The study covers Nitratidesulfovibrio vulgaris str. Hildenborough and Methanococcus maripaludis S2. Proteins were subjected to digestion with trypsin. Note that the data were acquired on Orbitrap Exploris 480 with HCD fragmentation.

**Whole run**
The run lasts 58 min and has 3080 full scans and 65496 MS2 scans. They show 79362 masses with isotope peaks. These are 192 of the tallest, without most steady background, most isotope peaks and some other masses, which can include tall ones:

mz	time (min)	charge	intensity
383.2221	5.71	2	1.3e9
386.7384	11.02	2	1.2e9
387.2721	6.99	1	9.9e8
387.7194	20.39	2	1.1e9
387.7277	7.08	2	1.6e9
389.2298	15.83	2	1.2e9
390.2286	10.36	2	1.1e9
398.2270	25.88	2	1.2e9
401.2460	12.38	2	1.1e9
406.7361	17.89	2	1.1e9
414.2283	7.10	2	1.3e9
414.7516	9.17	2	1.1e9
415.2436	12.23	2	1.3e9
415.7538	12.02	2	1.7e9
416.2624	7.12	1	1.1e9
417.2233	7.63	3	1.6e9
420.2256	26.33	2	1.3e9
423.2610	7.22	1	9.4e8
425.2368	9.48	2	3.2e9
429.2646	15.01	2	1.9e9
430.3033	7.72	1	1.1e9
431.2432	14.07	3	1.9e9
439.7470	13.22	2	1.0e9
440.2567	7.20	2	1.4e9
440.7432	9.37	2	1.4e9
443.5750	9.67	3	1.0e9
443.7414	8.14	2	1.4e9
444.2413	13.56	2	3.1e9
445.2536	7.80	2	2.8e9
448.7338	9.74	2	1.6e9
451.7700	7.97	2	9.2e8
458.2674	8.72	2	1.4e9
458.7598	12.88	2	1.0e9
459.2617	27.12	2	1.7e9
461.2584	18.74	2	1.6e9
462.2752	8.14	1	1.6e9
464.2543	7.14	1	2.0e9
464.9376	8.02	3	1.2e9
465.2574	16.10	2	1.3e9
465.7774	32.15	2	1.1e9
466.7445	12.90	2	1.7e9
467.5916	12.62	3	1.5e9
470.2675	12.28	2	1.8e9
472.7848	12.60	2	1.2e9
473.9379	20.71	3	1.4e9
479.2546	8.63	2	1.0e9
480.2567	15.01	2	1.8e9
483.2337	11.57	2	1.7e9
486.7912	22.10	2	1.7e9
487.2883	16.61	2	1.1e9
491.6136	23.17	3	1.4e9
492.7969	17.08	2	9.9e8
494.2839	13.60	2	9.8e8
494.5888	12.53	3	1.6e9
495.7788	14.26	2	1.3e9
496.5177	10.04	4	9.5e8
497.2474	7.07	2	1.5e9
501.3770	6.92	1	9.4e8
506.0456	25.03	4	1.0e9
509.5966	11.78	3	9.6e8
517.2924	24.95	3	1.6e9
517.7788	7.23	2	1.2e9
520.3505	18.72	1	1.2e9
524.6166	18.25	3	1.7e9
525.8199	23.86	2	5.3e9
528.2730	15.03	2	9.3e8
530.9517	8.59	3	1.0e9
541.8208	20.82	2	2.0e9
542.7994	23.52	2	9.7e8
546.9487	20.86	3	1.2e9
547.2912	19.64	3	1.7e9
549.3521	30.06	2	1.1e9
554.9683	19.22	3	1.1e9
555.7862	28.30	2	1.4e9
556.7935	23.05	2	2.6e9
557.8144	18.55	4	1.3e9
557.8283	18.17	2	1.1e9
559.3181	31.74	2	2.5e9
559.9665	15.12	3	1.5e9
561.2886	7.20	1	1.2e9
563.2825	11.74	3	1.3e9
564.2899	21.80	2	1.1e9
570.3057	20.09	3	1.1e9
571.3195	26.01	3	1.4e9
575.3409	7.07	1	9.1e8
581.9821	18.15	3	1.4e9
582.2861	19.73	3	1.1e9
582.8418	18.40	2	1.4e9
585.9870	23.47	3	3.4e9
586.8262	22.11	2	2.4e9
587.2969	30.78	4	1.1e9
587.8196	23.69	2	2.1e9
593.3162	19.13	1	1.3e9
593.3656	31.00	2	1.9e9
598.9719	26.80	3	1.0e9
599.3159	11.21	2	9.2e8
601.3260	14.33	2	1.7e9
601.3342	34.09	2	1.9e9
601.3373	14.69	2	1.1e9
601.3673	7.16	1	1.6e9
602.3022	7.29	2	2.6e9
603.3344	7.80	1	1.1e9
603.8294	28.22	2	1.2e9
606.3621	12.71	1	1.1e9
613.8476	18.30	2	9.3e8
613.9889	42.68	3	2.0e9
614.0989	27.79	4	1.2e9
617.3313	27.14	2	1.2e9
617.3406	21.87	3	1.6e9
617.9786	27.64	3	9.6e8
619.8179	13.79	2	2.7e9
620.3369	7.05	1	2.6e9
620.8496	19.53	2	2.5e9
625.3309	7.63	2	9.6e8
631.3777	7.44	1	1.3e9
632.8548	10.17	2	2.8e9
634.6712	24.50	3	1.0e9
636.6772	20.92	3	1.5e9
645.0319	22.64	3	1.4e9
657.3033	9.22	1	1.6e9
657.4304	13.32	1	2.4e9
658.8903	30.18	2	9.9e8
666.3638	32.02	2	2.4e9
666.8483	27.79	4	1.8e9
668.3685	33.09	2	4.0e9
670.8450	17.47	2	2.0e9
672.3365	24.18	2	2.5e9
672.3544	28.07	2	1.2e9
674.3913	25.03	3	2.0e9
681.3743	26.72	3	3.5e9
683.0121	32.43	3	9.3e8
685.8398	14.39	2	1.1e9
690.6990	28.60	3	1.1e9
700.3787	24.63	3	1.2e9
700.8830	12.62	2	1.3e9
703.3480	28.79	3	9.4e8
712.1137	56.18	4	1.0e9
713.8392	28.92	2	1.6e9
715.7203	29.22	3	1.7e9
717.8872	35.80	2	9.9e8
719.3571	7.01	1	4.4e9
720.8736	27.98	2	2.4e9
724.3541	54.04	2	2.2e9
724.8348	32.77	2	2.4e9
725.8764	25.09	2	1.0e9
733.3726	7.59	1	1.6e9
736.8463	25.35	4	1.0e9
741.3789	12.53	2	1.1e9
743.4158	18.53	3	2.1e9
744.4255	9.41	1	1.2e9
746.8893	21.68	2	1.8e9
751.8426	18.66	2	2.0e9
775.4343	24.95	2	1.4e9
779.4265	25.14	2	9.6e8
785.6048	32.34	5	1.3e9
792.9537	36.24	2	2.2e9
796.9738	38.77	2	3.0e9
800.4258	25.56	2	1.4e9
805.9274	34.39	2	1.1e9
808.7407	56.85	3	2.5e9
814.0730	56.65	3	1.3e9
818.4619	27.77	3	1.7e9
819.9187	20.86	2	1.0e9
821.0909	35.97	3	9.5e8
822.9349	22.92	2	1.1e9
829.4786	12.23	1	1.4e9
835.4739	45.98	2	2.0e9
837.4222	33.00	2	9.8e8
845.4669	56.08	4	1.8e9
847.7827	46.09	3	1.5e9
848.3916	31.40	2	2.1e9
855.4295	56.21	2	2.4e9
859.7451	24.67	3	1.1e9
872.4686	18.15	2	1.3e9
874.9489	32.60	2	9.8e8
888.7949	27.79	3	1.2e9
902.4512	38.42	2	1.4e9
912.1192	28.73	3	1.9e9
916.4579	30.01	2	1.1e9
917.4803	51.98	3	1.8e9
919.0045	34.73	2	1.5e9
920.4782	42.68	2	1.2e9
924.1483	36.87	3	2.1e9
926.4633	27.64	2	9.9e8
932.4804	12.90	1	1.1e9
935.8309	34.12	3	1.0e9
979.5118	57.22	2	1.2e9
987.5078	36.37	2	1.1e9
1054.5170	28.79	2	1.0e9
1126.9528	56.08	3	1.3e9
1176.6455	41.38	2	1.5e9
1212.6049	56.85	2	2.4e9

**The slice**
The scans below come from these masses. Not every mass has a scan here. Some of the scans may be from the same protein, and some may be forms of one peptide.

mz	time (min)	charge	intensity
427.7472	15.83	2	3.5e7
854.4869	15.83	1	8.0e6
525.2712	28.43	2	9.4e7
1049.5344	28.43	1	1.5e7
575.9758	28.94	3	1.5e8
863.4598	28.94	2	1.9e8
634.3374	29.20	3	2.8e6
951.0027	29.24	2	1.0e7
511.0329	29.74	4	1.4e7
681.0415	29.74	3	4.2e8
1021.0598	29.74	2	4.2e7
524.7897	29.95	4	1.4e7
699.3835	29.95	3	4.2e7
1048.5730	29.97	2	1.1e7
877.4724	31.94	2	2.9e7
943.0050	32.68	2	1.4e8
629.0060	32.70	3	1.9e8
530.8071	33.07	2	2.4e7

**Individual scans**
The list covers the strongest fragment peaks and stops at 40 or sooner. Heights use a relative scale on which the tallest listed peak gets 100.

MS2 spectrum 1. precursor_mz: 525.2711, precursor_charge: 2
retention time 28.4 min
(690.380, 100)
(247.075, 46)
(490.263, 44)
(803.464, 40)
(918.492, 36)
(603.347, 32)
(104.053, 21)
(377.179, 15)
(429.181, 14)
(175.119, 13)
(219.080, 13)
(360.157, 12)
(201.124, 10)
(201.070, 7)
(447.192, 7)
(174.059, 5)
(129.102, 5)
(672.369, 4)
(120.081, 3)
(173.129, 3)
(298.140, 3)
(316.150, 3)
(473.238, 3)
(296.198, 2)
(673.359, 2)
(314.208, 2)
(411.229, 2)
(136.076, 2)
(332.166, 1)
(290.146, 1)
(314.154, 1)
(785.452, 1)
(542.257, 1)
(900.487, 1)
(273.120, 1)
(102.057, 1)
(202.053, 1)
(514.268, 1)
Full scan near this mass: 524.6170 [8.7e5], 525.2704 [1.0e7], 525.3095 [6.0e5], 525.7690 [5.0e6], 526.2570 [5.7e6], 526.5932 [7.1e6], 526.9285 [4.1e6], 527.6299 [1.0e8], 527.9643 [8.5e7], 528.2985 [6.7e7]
Peak annotations:
175.12  y1 +R
290.15  y2 +D
377.18  y3 +S
490.26  y4 +I
603.35  y5 +I
690.38  y6 +S
803.46  y7 +I
918.49  y8 +D
247.08  b2 +MD
360.16  b3 +I
447.19  b4 +S
673.36  b6 +II
273.12  y2-NH3
473.24  y4-NH3
672.37  y6-H2O
785.45  y7-H2O
900.49  y8-H2O
429.18  b4-H2O
219.08  a2
332.17  a3
173.13  IS-CO internal
201.12  IS internal
296.20  ISI-H2O internal
298.14  DIS-H2O internal
314.21  ISI internal
316.15  DIS internal
104.05  imm. M
Suggested sequence: MDISIISDR
Confidence: very strong
Source protein: Small ribosomal subunit protein eS24 (rps24e, P61193)

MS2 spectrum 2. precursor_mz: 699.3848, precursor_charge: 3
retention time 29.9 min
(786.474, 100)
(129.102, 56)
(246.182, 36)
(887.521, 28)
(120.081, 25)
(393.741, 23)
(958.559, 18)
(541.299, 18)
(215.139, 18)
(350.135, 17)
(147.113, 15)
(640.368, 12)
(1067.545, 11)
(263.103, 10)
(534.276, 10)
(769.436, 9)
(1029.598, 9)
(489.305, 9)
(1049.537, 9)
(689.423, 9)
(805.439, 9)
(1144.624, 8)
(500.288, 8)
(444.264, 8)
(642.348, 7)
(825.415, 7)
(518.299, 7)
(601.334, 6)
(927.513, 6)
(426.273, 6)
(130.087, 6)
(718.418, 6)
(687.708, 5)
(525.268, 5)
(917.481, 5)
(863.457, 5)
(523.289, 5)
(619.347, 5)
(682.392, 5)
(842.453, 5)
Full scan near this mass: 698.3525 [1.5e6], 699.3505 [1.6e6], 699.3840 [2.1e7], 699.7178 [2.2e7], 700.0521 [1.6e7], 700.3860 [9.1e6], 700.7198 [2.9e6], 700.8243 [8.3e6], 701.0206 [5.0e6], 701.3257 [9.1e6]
Peak annotations:
147.11  y1 +K
246.18  y2 +V
489.31  y4 +KD
689.42  y6 +SI
786.47  y7 +P
393.74  y7^2
887.52  y8 +T
444.26  y8^2
958.56  y9 +A
1029.60  y10 +A
1144.62  y11 +D
863.46  y16^2
927.51  y17^2 +K
518.30  b4
619.35  b5 +T
718.42  b6 +V
1067.55  b9 +SFD
534.28  b9^2
129.10  y1-H2O
130.09  y1-NH3
500.29  b4-H2O
601.33  b5-H2O
1049.54  b9-H2O
525.27  b9-H2O^2
215.14  a2
263.10  FD internal
350.14  SFD internal
426.27  PSIK internal
541.30  PSIKD internal
640.37  PSIKDV internal
120.08  imm. F
Suggested sequence: EIKFTVSFDAATPSIKDVK
Confidence: very strong
Source protein: Small ribosomal subunit protein eS24 (rps24e, P61193)

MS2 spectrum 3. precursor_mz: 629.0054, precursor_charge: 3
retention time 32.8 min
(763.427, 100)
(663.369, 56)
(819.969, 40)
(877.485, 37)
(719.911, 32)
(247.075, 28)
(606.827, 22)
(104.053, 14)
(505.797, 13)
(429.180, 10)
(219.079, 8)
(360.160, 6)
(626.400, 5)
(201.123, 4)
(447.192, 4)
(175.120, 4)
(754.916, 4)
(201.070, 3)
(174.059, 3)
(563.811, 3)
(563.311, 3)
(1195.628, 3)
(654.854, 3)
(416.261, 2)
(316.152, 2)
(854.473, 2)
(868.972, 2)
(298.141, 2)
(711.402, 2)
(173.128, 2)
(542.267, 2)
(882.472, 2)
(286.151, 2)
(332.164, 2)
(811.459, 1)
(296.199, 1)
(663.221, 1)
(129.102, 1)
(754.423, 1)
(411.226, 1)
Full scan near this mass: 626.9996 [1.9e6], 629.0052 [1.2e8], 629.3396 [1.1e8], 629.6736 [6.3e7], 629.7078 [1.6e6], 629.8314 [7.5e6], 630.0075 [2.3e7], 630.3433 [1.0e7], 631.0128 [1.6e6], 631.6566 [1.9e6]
Against scan 1, the neutral mass is about 835.47 Da heavier. The peaks in common include scan 1's b2, b3, b4 and y1.
Peak annotations:
175.12  y1 +R
416.26  y3 +LQ
626.40  y5 +PL
505.80  y8^2 +RNN
563.31  y9^2 +D
606.83  y10^2 +S
663.37  y11^2 +I
719.91  y12^2 +I
763.43  y13^2 +S
819.97  y14^2 +I
877.49  y15^2 +D
247.08  b2 +MD
360.16  b3 +I
447.19  b4 +S
286.15  y2-NH3
1195.63  y10-NH3
654.85  y11-NH3^2
711.40  y12-NH3^2
754.42  y13-H2O^2
754.92  y13-NH3^2
811.46  y14-NH3^2
868.97  y15-NH3^2
429.18  b4-H2O
542.27  b5-H2O
219.08  a2
332.16  a3
173.13  IS-CO internal
201.12  IS internal
298.14  DIS-H2O internal
316.15  DIS internal
104.05  imm. M
563.81  y9^2 iso1
Suggested sequence: MDISIISDRNNPLLQR
Confidence: very strong
Source protein: Small ribosomal subunit protein eS24 (rps24e, P61193)

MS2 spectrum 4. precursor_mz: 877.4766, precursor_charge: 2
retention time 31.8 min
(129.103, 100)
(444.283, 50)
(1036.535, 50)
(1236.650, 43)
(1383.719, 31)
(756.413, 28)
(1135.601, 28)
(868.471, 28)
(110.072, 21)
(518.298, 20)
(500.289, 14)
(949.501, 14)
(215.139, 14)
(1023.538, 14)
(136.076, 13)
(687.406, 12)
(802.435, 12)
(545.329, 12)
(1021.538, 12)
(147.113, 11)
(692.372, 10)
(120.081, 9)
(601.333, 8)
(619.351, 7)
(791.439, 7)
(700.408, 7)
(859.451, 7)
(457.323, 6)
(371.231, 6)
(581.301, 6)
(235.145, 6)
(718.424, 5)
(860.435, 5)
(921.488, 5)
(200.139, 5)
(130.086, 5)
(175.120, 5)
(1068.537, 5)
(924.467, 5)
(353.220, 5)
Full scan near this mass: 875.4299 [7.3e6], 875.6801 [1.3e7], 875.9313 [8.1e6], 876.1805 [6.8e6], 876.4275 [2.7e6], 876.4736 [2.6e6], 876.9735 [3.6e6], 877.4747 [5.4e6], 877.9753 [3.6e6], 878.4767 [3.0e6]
Compared with scan 2, this peptide measures about 342.19 Da lighter. Shared peaks include that scan's b4, b5 and y1. Shifted by that mass, divided by the ion's charge: scan 2's y7 to 444.28 (y4 here), y8 to 545.33 (y5 here), y10 to 687.41 (y7 here), y11 to 802.44 (y8 here), y17^2 to 756.41 (y14^2 here).
Peak annotations:
147.11  y1 +K
444.28  y4 +PSI
545.33  y5 +T
687.41  y7 +AA
802.44  y8 +D
949.50  y9 +F
1036.54  y10 +S
1135.60  y11 +V
1236.65  y12 +T
1383.72  y13 +F
756.41  y14^2 +K
371.23  b3 +EIK
518.30  b4 +F
619.35  b5 +T
129.10  y1-H2O
130.09  y1-NH3
353.22  b3-H2O
500.29  b4-H2O
601.33  b5-H2O
700.41  b6-H2O
215.14  a2
868.47  precursor-H2O^2
120.08  imm. F
Suggested sequence: EIKFTVSFDAATPSIK
Confidence: very strong
Source protein: Small ribosomal subunit protein eS24 (rps24e, P61193)

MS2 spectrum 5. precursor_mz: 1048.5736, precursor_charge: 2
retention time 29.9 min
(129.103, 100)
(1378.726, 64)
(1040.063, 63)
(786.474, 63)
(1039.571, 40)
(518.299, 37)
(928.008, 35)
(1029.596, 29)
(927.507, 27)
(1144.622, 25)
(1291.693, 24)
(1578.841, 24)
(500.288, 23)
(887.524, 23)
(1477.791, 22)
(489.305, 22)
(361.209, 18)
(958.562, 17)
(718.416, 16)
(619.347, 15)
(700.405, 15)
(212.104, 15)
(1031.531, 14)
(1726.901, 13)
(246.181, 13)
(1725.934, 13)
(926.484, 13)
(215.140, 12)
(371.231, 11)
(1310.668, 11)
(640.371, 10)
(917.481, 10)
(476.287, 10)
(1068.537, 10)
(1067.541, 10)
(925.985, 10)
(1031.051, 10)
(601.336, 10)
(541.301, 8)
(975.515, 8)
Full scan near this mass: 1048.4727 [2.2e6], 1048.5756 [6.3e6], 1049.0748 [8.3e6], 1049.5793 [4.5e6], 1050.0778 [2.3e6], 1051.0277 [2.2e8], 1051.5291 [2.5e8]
Same neutral mass as scan 2, in a different charge state and at about the same time. The peaks in common include scan 2's y2, y4, y7, y8, y9, y10, y11 and y17^2.
Peak annotations:
246.18  y2 +VK
361.21  y3 +D
489.31  y4 +K
786.47  y7 +PSI
887.52  y8 +T
958.56  y9 +A
1029.60  y10 +A
1144.62  y11 +D
1291.69  y12 +F
1378.73  y13 +S
1477.79  y14 +V
1578.84  y15 +T
927.51  y17^2 +KF
371.23  b3 +EIK
518.30  b4 +F
619.35  b5 +T
718.42  b6 +V
1067.54  b9 +SFD
1310.67  b12 +AAT
925.99  b17^2
975.52  b18^2 +V
129.10  y1-H2O
500.29  b4-H2O
601.34  b5-H2O
700.41  b6-H2O
215.14  a2
1039.57  precursor-H2O^2
1040.06  precursor-NH3^2
476.29  KFTV internal
541.30  PSIKD internal
640.37  PSIKDV internal
926.48  b17^2 iso1
928.01  y17^2 iso1
1068.54  b9 iso1
Suggested sequence: EIKFTVSFDAATPSIKDVK
Confidence: very strong
Source protein: Small ribosomal subunit protein eS24 (rps24e, P61193)

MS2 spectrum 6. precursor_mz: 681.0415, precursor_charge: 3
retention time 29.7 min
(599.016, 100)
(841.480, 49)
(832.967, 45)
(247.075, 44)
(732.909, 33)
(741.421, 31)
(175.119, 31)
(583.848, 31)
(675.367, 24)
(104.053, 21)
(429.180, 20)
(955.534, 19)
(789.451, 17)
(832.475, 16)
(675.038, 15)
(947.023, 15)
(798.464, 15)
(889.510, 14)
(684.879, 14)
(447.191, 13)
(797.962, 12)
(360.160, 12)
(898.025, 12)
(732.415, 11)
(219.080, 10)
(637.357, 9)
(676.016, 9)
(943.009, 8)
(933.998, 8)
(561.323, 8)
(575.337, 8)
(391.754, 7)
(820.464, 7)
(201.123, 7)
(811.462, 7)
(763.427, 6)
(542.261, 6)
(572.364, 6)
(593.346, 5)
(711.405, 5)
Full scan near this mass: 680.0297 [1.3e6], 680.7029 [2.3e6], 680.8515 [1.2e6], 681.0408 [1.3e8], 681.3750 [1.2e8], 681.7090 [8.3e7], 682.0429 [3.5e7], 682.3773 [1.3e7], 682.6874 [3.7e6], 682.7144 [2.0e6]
Against scan 3, the neutral mass is about 156.11 Da heavier. Shared peaks include that scan's b2, b3, b4 and y1. Moved by the same mass, divided by the ion's charge: that scan's y3 to 572.36 (y4 here), y8^2 to 583.85 (y9^2 here), y10^2 to 684.88 (y11^2 here), y11^2 to 741.42 (y12^2 here), y12^2 to 797.96 (y13^2 here).
Peak annotations:
175.12  y1 +R
572.36  y4 +LQR
391.75  y6^2 +PL
583.85  y9^2 +RNN
684.88  y11^2 +SD
741.42  y12^2 +I
797.96  y13^2 +I
841.48  y14^2 +S
561.32  y14^3
898.03  y15^2 +I
599.02  y15^3
955.53  y16^2 +D
637.36  y16^3
247.08  b2 +MD
360.16  b3 +I
447.19  b4 +S
934.00  b16^2
575.34  y9-NH3^2
732.42  y12-H2O^2
732.91  y12-NH3^2
789.45  y13-NH3^2
832.48  y14-H2O^2
832.97  y14-NH3^2
889.51  y15-NH3^2
947.02  y16-NH3^2
429.18  b4-H2O
542.26  b5-H2O
219.08  a2
675.04  precursor-H2O^3
675.37  precursor-NH3^3
201.12  IS internal
104.05  imm. M
798.46  y13^2 iso1
Suggested sequence: MDISIISDRNNPLLQRR
Confidence: very strong
Source protein: Small ribosomal subunit protein eS24 (rps24e, P61193)

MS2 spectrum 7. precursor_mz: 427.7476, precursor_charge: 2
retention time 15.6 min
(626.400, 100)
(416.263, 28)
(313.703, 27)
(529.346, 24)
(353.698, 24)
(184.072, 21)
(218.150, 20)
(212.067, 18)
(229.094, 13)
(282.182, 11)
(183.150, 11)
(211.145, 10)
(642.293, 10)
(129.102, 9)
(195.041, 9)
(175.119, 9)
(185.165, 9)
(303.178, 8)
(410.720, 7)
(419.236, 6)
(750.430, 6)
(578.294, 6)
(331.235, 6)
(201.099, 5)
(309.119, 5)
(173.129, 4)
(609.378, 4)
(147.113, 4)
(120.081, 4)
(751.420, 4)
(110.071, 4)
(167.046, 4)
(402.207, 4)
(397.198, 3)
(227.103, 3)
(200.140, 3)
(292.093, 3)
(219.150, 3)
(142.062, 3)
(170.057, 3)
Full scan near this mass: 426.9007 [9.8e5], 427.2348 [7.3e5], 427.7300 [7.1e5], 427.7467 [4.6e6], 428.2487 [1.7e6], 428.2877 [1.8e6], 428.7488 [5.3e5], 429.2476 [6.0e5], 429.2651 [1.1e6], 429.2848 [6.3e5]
Compared with scan 3, the neutral mass is about 1030.51 Da lighter. Recurring here: that scan's y1, y3 and y5.
Peak annotations:
175.12  y1 +R
303.18  y2 +Q
416.26  y3 +L
529.35  y4 +L
626.40  y5 +P
313.70  y5^2
229.09  b2 +NN
609.38  y5-NH3
212.07  b2-NH3
309.12  b3-NH3
201.10  a2
419.24  precursor-NH3^2
183.15  PL-CO internal
211.15  PL internal
Suggested sequence: NNPLLQR
Confidence: very strong
Source protein: Small ribosomal subunit protein eS24 (rps24e, P61193)

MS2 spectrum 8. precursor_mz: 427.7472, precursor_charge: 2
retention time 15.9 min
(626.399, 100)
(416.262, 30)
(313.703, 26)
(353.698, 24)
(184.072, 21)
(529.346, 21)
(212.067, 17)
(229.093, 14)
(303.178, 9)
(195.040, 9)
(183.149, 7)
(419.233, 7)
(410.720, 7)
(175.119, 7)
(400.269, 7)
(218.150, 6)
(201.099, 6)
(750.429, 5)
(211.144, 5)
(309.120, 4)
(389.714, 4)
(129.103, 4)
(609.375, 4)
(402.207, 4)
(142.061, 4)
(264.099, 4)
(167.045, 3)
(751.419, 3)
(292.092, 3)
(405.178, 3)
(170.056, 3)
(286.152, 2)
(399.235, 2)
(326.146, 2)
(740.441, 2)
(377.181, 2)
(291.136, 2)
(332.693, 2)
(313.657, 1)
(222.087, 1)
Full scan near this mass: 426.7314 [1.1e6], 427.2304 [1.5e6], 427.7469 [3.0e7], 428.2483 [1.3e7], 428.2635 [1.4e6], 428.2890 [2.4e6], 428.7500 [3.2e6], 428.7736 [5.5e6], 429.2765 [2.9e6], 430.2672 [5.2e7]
Same precursor as scan 7 and at about the same time. Shared peaks include scan 7's b2, y1, y2, y3, y4, y5 and y5^2.
Peak annotations:
175.12  y1 +R
303.18  y2 +Q
416.26  y3 +L
529.35  y4 +L
626.40  y5 +P
313.70  y5^2
740.44  y6 +N
229.09  b2 +NN
326.15  b3 +P
286.15  y2-NH3
399.24  y3-NH3
609.38  y5-NH3
212.07  b2-NH3
309.12  b3-NH3
201.10  a2
419.23  precursor-NH3^2
183.15  PL-CO internal
211.14  PL internal
Suggested sequence: NNPLLQR
Confidence: very strong
Source protein: Small ribosomal subunit protein eS24 (rps24e, P61193)

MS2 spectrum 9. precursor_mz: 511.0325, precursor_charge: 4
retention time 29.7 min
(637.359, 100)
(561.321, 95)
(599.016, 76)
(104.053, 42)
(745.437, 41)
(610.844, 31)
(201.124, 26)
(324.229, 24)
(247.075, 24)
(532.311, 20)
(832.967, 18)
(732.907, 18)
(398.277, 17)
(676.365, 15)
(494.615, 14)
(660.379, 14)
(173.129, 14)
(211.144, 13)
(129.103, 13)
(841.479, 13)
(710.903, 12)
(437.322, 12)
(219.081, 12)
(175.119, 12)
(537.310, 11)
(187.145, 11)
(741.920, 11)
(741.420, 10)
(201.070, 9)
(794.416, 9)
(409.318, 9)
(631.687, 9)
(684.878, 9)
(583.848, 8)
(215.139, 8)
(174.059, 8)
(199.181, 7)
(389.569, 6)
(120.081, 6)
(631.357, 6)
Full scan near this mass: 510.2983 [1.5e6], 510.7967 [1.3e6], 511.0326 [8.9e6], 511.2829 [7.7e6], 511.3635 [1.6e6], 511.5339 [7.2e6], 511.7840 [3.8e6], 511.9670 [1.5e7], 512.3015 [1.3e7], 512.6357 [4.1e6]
The same neutral mass as scan 6, in a different charge state and at about the same time. The peaks in common include that scan's y1, y9^2, y11^2, y12^2, y14^2, y14^3, y15^3 and y16^3.
Peak annotations:
175.12  y1 +R
583.85  y9^2
389.57  y9^3
684.88  y11^2 +SD
741.42  y12^2 +I
494.62  y12^3
532.31  y13^3 +I
841.48  y14^2 +S
561.32  y14^3
599.02  y15^3 +I
637.36  y16^3 +D
247.08  b2 +MD
676.37  y11-NH3^2
732.91  y12-NH3^2
832.97  y14-NH3^2
219.08  a2
173.13  IS-CO internal
201.12  IS internal
211.14  PL internal
324.23  PLL internal
104.05  imm. M
741.92  y12^2 iso1
Suggested sequence: MDISIISDRNNPLLQRR
Confidence: very strong
Source protein: Small ribosomal subunit protein eS24 (rps24e, P61193)

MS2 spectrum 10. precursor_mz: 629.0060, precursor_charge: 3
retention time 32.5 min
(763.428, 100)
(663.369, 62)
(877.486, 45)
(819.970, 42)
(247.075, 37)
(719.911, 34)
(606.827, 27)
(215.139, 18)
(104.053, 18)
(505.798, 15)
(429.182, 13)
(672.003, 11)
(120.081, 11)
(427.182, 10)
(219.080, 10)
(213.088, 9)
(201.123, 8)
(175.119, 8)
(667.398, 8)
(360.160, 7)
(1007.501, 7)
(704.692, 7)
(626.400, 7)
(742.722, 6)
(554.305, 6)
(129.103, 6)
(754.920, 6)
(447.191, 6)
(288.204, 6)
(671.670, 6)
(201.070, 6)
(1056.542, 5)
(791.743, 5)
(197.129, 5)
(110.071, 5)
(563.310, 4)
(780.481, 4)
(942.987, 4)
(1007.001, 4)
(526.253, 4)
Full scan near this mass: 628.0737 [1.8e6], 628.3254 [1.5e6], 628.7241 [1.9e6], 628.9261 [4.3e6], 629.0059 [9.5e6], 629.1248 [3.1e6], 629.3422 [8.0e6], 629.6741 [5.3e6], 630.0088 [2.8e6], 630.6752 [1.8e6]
Same precursor as scan 3 and at about the same time. Shared peaks include scan 3's y8^2, y9^2, y10^2, y11^2, y12^2, y13^2, y14^2 and y15^2.
Peak annotations:
175.12  y1 +R
626.40  y5
505.80  y8^2 +RNN
563.31  y9^2 +D
606.83  y10^2 +S
663.37  y11^2 +I
719.91  y12^2 +I
763.43  y13^2 +S
819.97  y14^2 +I
877.49  y15^2 +D
247.08  b2 +MD
360.16  b3 +I
447.19  b4 +S
554.31  y9-H2O^2
754.92  y13-NH3^2
429.18  b4-H2O
219.08  a2
201.12  IS internal
104.05  imm. M
Suggested sequence: MDISIISDRNNPLLQR
Confidence: very strong
Source protein: Small ribosomal subunit protein eS24 (rps24e, P61193)

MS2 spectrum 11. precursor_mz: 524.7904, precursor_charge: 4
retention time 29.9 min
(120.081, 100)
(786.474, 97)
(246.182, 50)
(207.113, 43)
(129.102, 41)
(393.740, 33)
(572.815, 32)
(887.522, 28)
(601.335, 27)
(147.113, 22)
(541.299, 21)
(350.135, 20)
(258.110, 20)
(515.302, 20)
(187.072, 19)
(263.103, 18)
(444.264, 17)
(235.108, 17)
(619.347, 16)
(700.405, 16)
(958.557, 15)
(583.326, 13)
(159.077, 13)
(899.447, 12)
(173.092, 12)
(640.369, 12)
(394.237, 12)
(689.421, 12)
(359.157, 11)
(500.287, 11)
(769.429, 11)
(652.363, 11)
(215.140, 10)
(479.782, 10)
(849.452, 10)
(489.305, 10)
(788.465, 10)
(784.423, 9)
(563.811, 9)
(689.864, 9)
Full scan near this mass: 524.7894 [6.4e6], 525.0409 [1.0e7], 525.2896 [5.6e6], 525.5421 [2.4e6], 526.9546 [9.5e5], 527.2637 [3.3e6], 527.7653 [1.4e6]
The same neutral mass as scan 2, in a different charge state and at about the same time. Recurring here: that scan's y2, y4, y6, y7, y7^2, y8, y8^2 and y9.
Peak annotations:
147.11  y1 +K
246.18  y2 +V
489.31  y4 +KD
689.42  y6 +SI
786.47  y7 +P
393.74  y7^2
887.52  y8 +T
444.26  y8^2
958.56  y9 +A
479.78  y9^2
515.30  y10^2 +A
572.82  y11^2 +D
689.86  y13^2 +SF
619.35  b5
129.10  y1-H2O
563.81  y11-H2O^2
500.29  b4-H2O
601.34  b5-H2O
700.41  b6-H2O
215.14  a2
159.08  DA-CO internal
173.09  AT internal
187.07  DA internal
207.11  SF-CO internal
235.11  SF internal
258.11  DAA internal
263.10  FD internal
350.14  SFD internal
359.16  DAAT internal
541.30  PSIKD internal
640.37  PSIKDV internal
120.08  imm. F
Suggested sequence: EIKFTVSFDAATPSIKDVK
Confidence: very strong
Source protein: Small ribosomal subunit protein eS24 (rps24e, P61193)

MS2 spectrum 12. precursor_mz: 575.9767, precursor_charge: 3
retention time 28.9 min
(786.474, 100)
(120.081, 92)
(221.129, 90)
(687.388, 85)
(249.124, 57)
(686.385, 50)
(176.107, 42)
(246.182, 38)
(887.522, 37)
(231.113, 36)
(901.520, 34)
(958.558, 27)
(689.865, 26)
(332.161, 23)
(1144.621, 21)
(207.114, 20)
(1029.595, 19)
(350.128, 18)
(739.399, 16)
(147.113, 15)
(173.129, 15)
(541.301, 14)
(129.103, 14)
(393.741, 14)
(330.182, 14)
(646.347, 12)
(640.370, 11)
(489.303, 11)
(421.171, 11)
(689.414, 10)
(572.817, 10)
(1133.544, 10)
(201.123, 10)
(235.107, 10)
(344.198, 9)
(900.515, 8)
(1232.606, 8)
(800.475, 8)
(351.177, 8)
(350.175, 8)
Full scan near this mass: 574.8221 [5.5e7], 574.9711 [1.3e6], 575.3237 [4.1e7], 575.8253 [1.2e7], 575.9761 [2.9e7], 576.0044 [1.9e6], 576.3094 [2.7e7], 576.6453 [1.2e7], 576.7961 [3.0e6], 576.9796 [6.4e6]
Relative to scan 11, this peptide measures about 370.22 Da lighter. Recurring here: that scan's y4, y6, y7, y7^2, y8, y9, y11^2 and y13^2. Moved by the same mass: that scan's b5 to 249.12 (b2 here).
Peak annotations:
147.11  y1 +K
246.18  y2 +V
489.30  y4 +KD
689.41  y6 +SI
786.47  y7 +P
393.74  y7^2
887.52  y8 +T
958.56  y9 +A
1029.60  y10 +A
1144.62  y11 +D
572.82  y11^2
646.35  y12^2 +F
689.87  y13^2 +S
739.40  y14^2 +V
249.12  b2 +FT
129.10  y1-H2O
231.11  b2-H2O
330.18  b3-H2O
221.13  a2
173.13  TV-CO internal
201.12  TV internal
207.11  SF-CO internal
235.11  SF internal
421.17  SFDA internal
541.30  PSIKD internal
640.37  PSIKDV internal
120.08  imm. F
Suggested sequence: FTVSFDAATPSIKDVK
Confidence: very strong
Source protein: Small ribosomal subunit protein eS24 (rps24e, P61193)

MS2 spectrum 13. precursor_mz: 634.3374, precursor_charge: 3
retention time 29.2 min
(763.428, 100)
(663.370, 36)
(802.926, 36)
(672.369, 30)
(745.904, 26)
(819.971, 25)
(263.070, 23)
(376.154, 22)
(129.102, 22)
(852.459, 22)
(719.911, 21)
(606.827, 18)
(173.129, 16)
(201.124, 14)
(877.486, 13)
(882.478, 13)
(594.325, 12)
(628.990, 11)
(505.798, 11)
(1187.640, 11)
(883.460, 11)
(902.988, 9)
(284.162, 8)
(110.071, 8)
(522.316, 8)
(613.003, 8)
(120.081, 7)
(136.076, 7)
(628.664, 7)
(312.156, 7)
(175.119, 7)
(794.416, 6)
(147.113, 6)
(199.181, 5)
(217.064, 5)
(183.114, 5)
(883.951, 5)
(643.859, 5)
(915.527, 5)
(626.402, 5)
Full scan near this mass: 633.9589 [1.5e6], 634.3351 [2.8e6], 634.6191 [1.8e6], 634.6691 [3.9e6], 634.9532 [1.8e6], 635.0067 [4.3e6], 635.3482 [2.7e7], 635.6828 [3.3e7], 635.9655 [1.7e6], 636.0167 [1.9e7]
Relative to scan 10, this peptide measures about 15.99 Da heavier. Recurring here: that scan's y5, y8^2, y10^2, y11^2, y12^2, y13^2, y14^2 and y15^2. Shifted by that mass: that scan's b2 to 263.07, b3 to 376.15.
Peak annotations:
175.12  y1 +R
626.40  y5
505.80  y8^2 +RNN
606.83  y10^2 +SD
663.37  y11^2 +I
719.91  y12^2 +I
763.43  y13^2 +S
819.97  y14^2 +I
877.49  y15^2 +D
263.07  b2 +M(ox)D
376.15  b3 +I
312.16  b3-CH4SO
613.00  precursor-CH4SO^3
628.66  precursor-NH3^3
173.13  IS-CO internal
183.11  IS-H2O internal
201.12  IS internal
Suggested sequence: M(ox)DISIISDRNNPLLQR
Confidence: very strong
Source protein: Small ribosomal subunit protein eS24 (rps24e, P61193)

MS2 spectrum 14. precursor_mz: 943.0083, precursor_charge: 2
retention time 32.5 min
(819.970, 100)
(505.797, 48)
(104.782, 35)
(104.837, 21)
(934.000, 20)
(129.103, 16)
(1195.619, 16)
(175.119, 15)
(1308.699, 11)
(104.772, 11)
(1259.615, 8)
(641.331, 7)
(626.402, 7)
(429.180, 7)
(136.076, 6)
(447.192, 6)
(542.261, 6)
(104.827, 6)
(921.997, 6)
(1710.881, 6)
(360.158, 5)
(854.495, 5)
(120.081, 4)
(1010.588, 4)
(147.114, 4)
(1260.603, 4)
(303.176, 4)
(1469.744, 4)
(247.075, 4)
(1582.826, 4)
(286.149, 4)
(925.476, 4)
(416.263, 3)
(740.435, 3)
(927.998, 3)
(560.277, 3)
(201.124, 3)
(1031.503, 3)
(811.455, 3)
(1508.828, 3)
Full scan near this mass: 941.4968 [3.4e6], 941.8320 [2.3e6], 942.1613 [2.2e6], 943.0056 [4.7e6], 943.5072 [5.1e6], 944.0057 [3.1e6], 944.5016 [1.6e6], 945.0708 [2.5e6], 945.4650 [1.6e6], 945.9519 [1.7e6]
The same neutral mass as scan 10, in a different charge state and at about the same time. Recurring here: that scan's b2, b3, b4, y1, y5, y8^2 and y14^2.
Peak annotations:
175.12  y1 +R
303.18  y2 +Q
416.26  y3 +L
626.40  y5 +PL
740.44  y6 +N
854.50  y7 +N
1010.59  y8 +R
505.80  y8^2
819.97  y14^2
247.08  b2 +MD
360.16  b3 +I
447.19  b4 +S
560.28  b5 +I
1259.62  b11
1469.74  b13 +PL
1582.83  b14 +L
1710.88  b15 +Q
286.15  y2-NH3
1195.62  y10-NH3
1308.70  y11-NH3
1508.83  y13-NH3
811.46  y14-NH3^2
429.18  b4-H2O
542.26  b5-H2O
934.00  precursor-H2O^2
201.12  IS internal
Suggested sequence: MDISIISDRNNPLLQR
Confidence: very strong
Source protein: Small ribosomal subunit protein eS24 (rps24e, P61193)

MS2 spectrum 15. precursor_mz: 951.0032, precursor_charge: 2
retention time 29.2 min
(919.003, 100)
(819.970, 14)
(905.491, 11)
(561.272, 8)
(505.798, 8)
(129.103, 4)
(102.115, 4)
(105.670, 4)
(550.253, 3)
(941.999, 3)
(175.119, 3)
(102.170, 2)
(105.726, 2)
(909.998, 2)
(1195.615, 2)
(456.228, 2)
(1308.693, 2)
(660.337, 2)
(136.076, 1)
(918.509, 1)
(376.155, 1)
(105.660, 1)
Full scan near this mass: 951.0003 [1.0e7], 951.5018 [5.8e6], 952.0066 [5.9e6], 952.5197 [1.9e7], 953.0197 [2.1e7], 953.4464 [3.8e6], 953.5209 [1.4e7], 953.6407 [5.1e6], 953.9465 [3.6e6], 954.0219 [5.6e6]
The same neutral mass as scan 13, in a different charge state and at about the same time. The peaks in common include that scan's b3, y1, y8^2 and y14^2.
Peak annotations:
175.12  y1 +R
505.80  y8^2
819.97  y14^2
376.16  b3 +M(ox)DI
1195.62  y10-NH3
1308.69  y11-NH3
919.00  precursor-CH4SO^2
942.00  precursor-H2O^2
Suggested sequence: M(ox)DISIISDRNNPLLQR
Confidence: strong
Source protein: Small ribosomal subunit protein eS24 (rps24e, P61193)

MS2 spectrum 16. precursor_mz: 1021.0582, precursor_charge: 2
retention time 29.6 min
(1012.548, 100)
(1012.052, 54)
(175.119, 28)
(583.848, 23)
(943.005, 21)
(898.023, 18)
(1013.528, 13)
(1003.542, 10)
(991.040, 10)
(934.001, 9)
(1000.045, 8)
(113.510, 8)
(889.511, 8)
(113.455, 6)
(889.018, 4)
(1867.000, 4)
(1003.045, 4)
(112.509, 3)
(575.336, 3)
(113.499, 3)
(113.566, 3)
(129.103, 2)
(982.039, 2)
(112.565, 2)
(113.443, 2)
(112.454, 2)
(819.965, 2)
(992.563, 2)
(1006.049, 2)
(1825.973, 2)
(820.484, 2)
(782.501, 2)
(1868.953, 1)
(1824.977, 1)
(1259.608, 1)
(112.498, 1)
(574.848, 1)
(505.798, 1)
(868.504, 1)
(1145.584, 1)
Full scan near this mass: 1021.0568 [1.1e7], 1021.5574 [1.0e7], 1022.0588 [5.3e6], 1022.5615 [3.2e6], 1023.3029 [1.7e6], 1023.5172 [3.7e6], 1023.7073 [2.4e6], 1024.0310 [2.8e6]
The same neutral mass as scan 6, at another charge and at about the same time. Shared peaks include that scan's b16^2, y1, y9^2 and y15^2.
Peak annotations:
175.12  y1 +R
782.50  y6
505.80  y8^2 +NN
583.85  y9^2 +R
898.02  y15^2
1259.61  b11
1867.00  b16
934.00  b16^2
575.34  y9-NH3^2
889.02  y15-H2O^2
889.51  y15-NH3^2
1012.05  precursor-H2O^2
1012.55  precursor-NH3^2
Suggested sequence: MDISIISDRNNPLLQRR
Confidence: strong
Source protein: Small ribosomal subunit protein eS24 (rps24e, P61193)

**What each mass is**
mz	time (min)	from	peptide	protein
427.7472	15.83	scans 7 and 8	NNPLLQR	rps24e
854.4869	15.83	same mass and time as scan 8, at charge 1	NNPLLQR	rps24e
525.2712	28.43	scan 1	MDISIISDR	rps24e
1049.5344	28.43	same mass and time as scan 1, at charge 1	MDISIISDR	rps24e
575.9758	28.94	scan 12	FTVSFDAATPSIKDVK	rps24e
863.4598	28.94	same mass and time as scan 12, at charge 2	FTVSFDAATPSIKDVK	rps24e
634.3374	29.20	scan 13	M(ox)DISIISDRNNPLLQR	rps24e
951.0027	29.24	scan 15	M(ox)DISIISDRNNPLLQR	rps24e
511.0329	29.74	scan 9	MDISIISDRNNPLLQRR	rps24e
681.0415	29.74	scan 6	MDISIISDRNNPLLQRR	rps24e
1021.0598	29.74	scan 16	MDISIISDRNNPLLQRR	rps24e
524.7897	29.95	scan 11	EIKFTVSFDAATPSIKDVK	rps24e
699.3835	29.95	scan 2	EIKFTVSFDAATPSIKDVK	rps24e
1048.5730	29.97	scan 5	EIKFTVSFDAATPSIKDVK	rps24e
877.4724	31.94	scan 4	EIKFTVSFDAATPSIK	rps24e
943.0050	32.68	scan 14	MDISIISDRNNPLLQR	rps24e
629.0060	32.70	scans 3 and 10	MDISIISDRNNPLLQR	rps24e
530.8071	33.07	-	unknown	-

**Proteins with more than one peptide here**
- Scans 1, 2, 3, 4, 5, 6, 7, 8, 9, 10, 11, 12, 13, 14, 15 and 16: 7 peptides of Small ribosomal subunit protein eS24 (rps24e, P61193). These scans cover residues 1-36 of its 102 residues.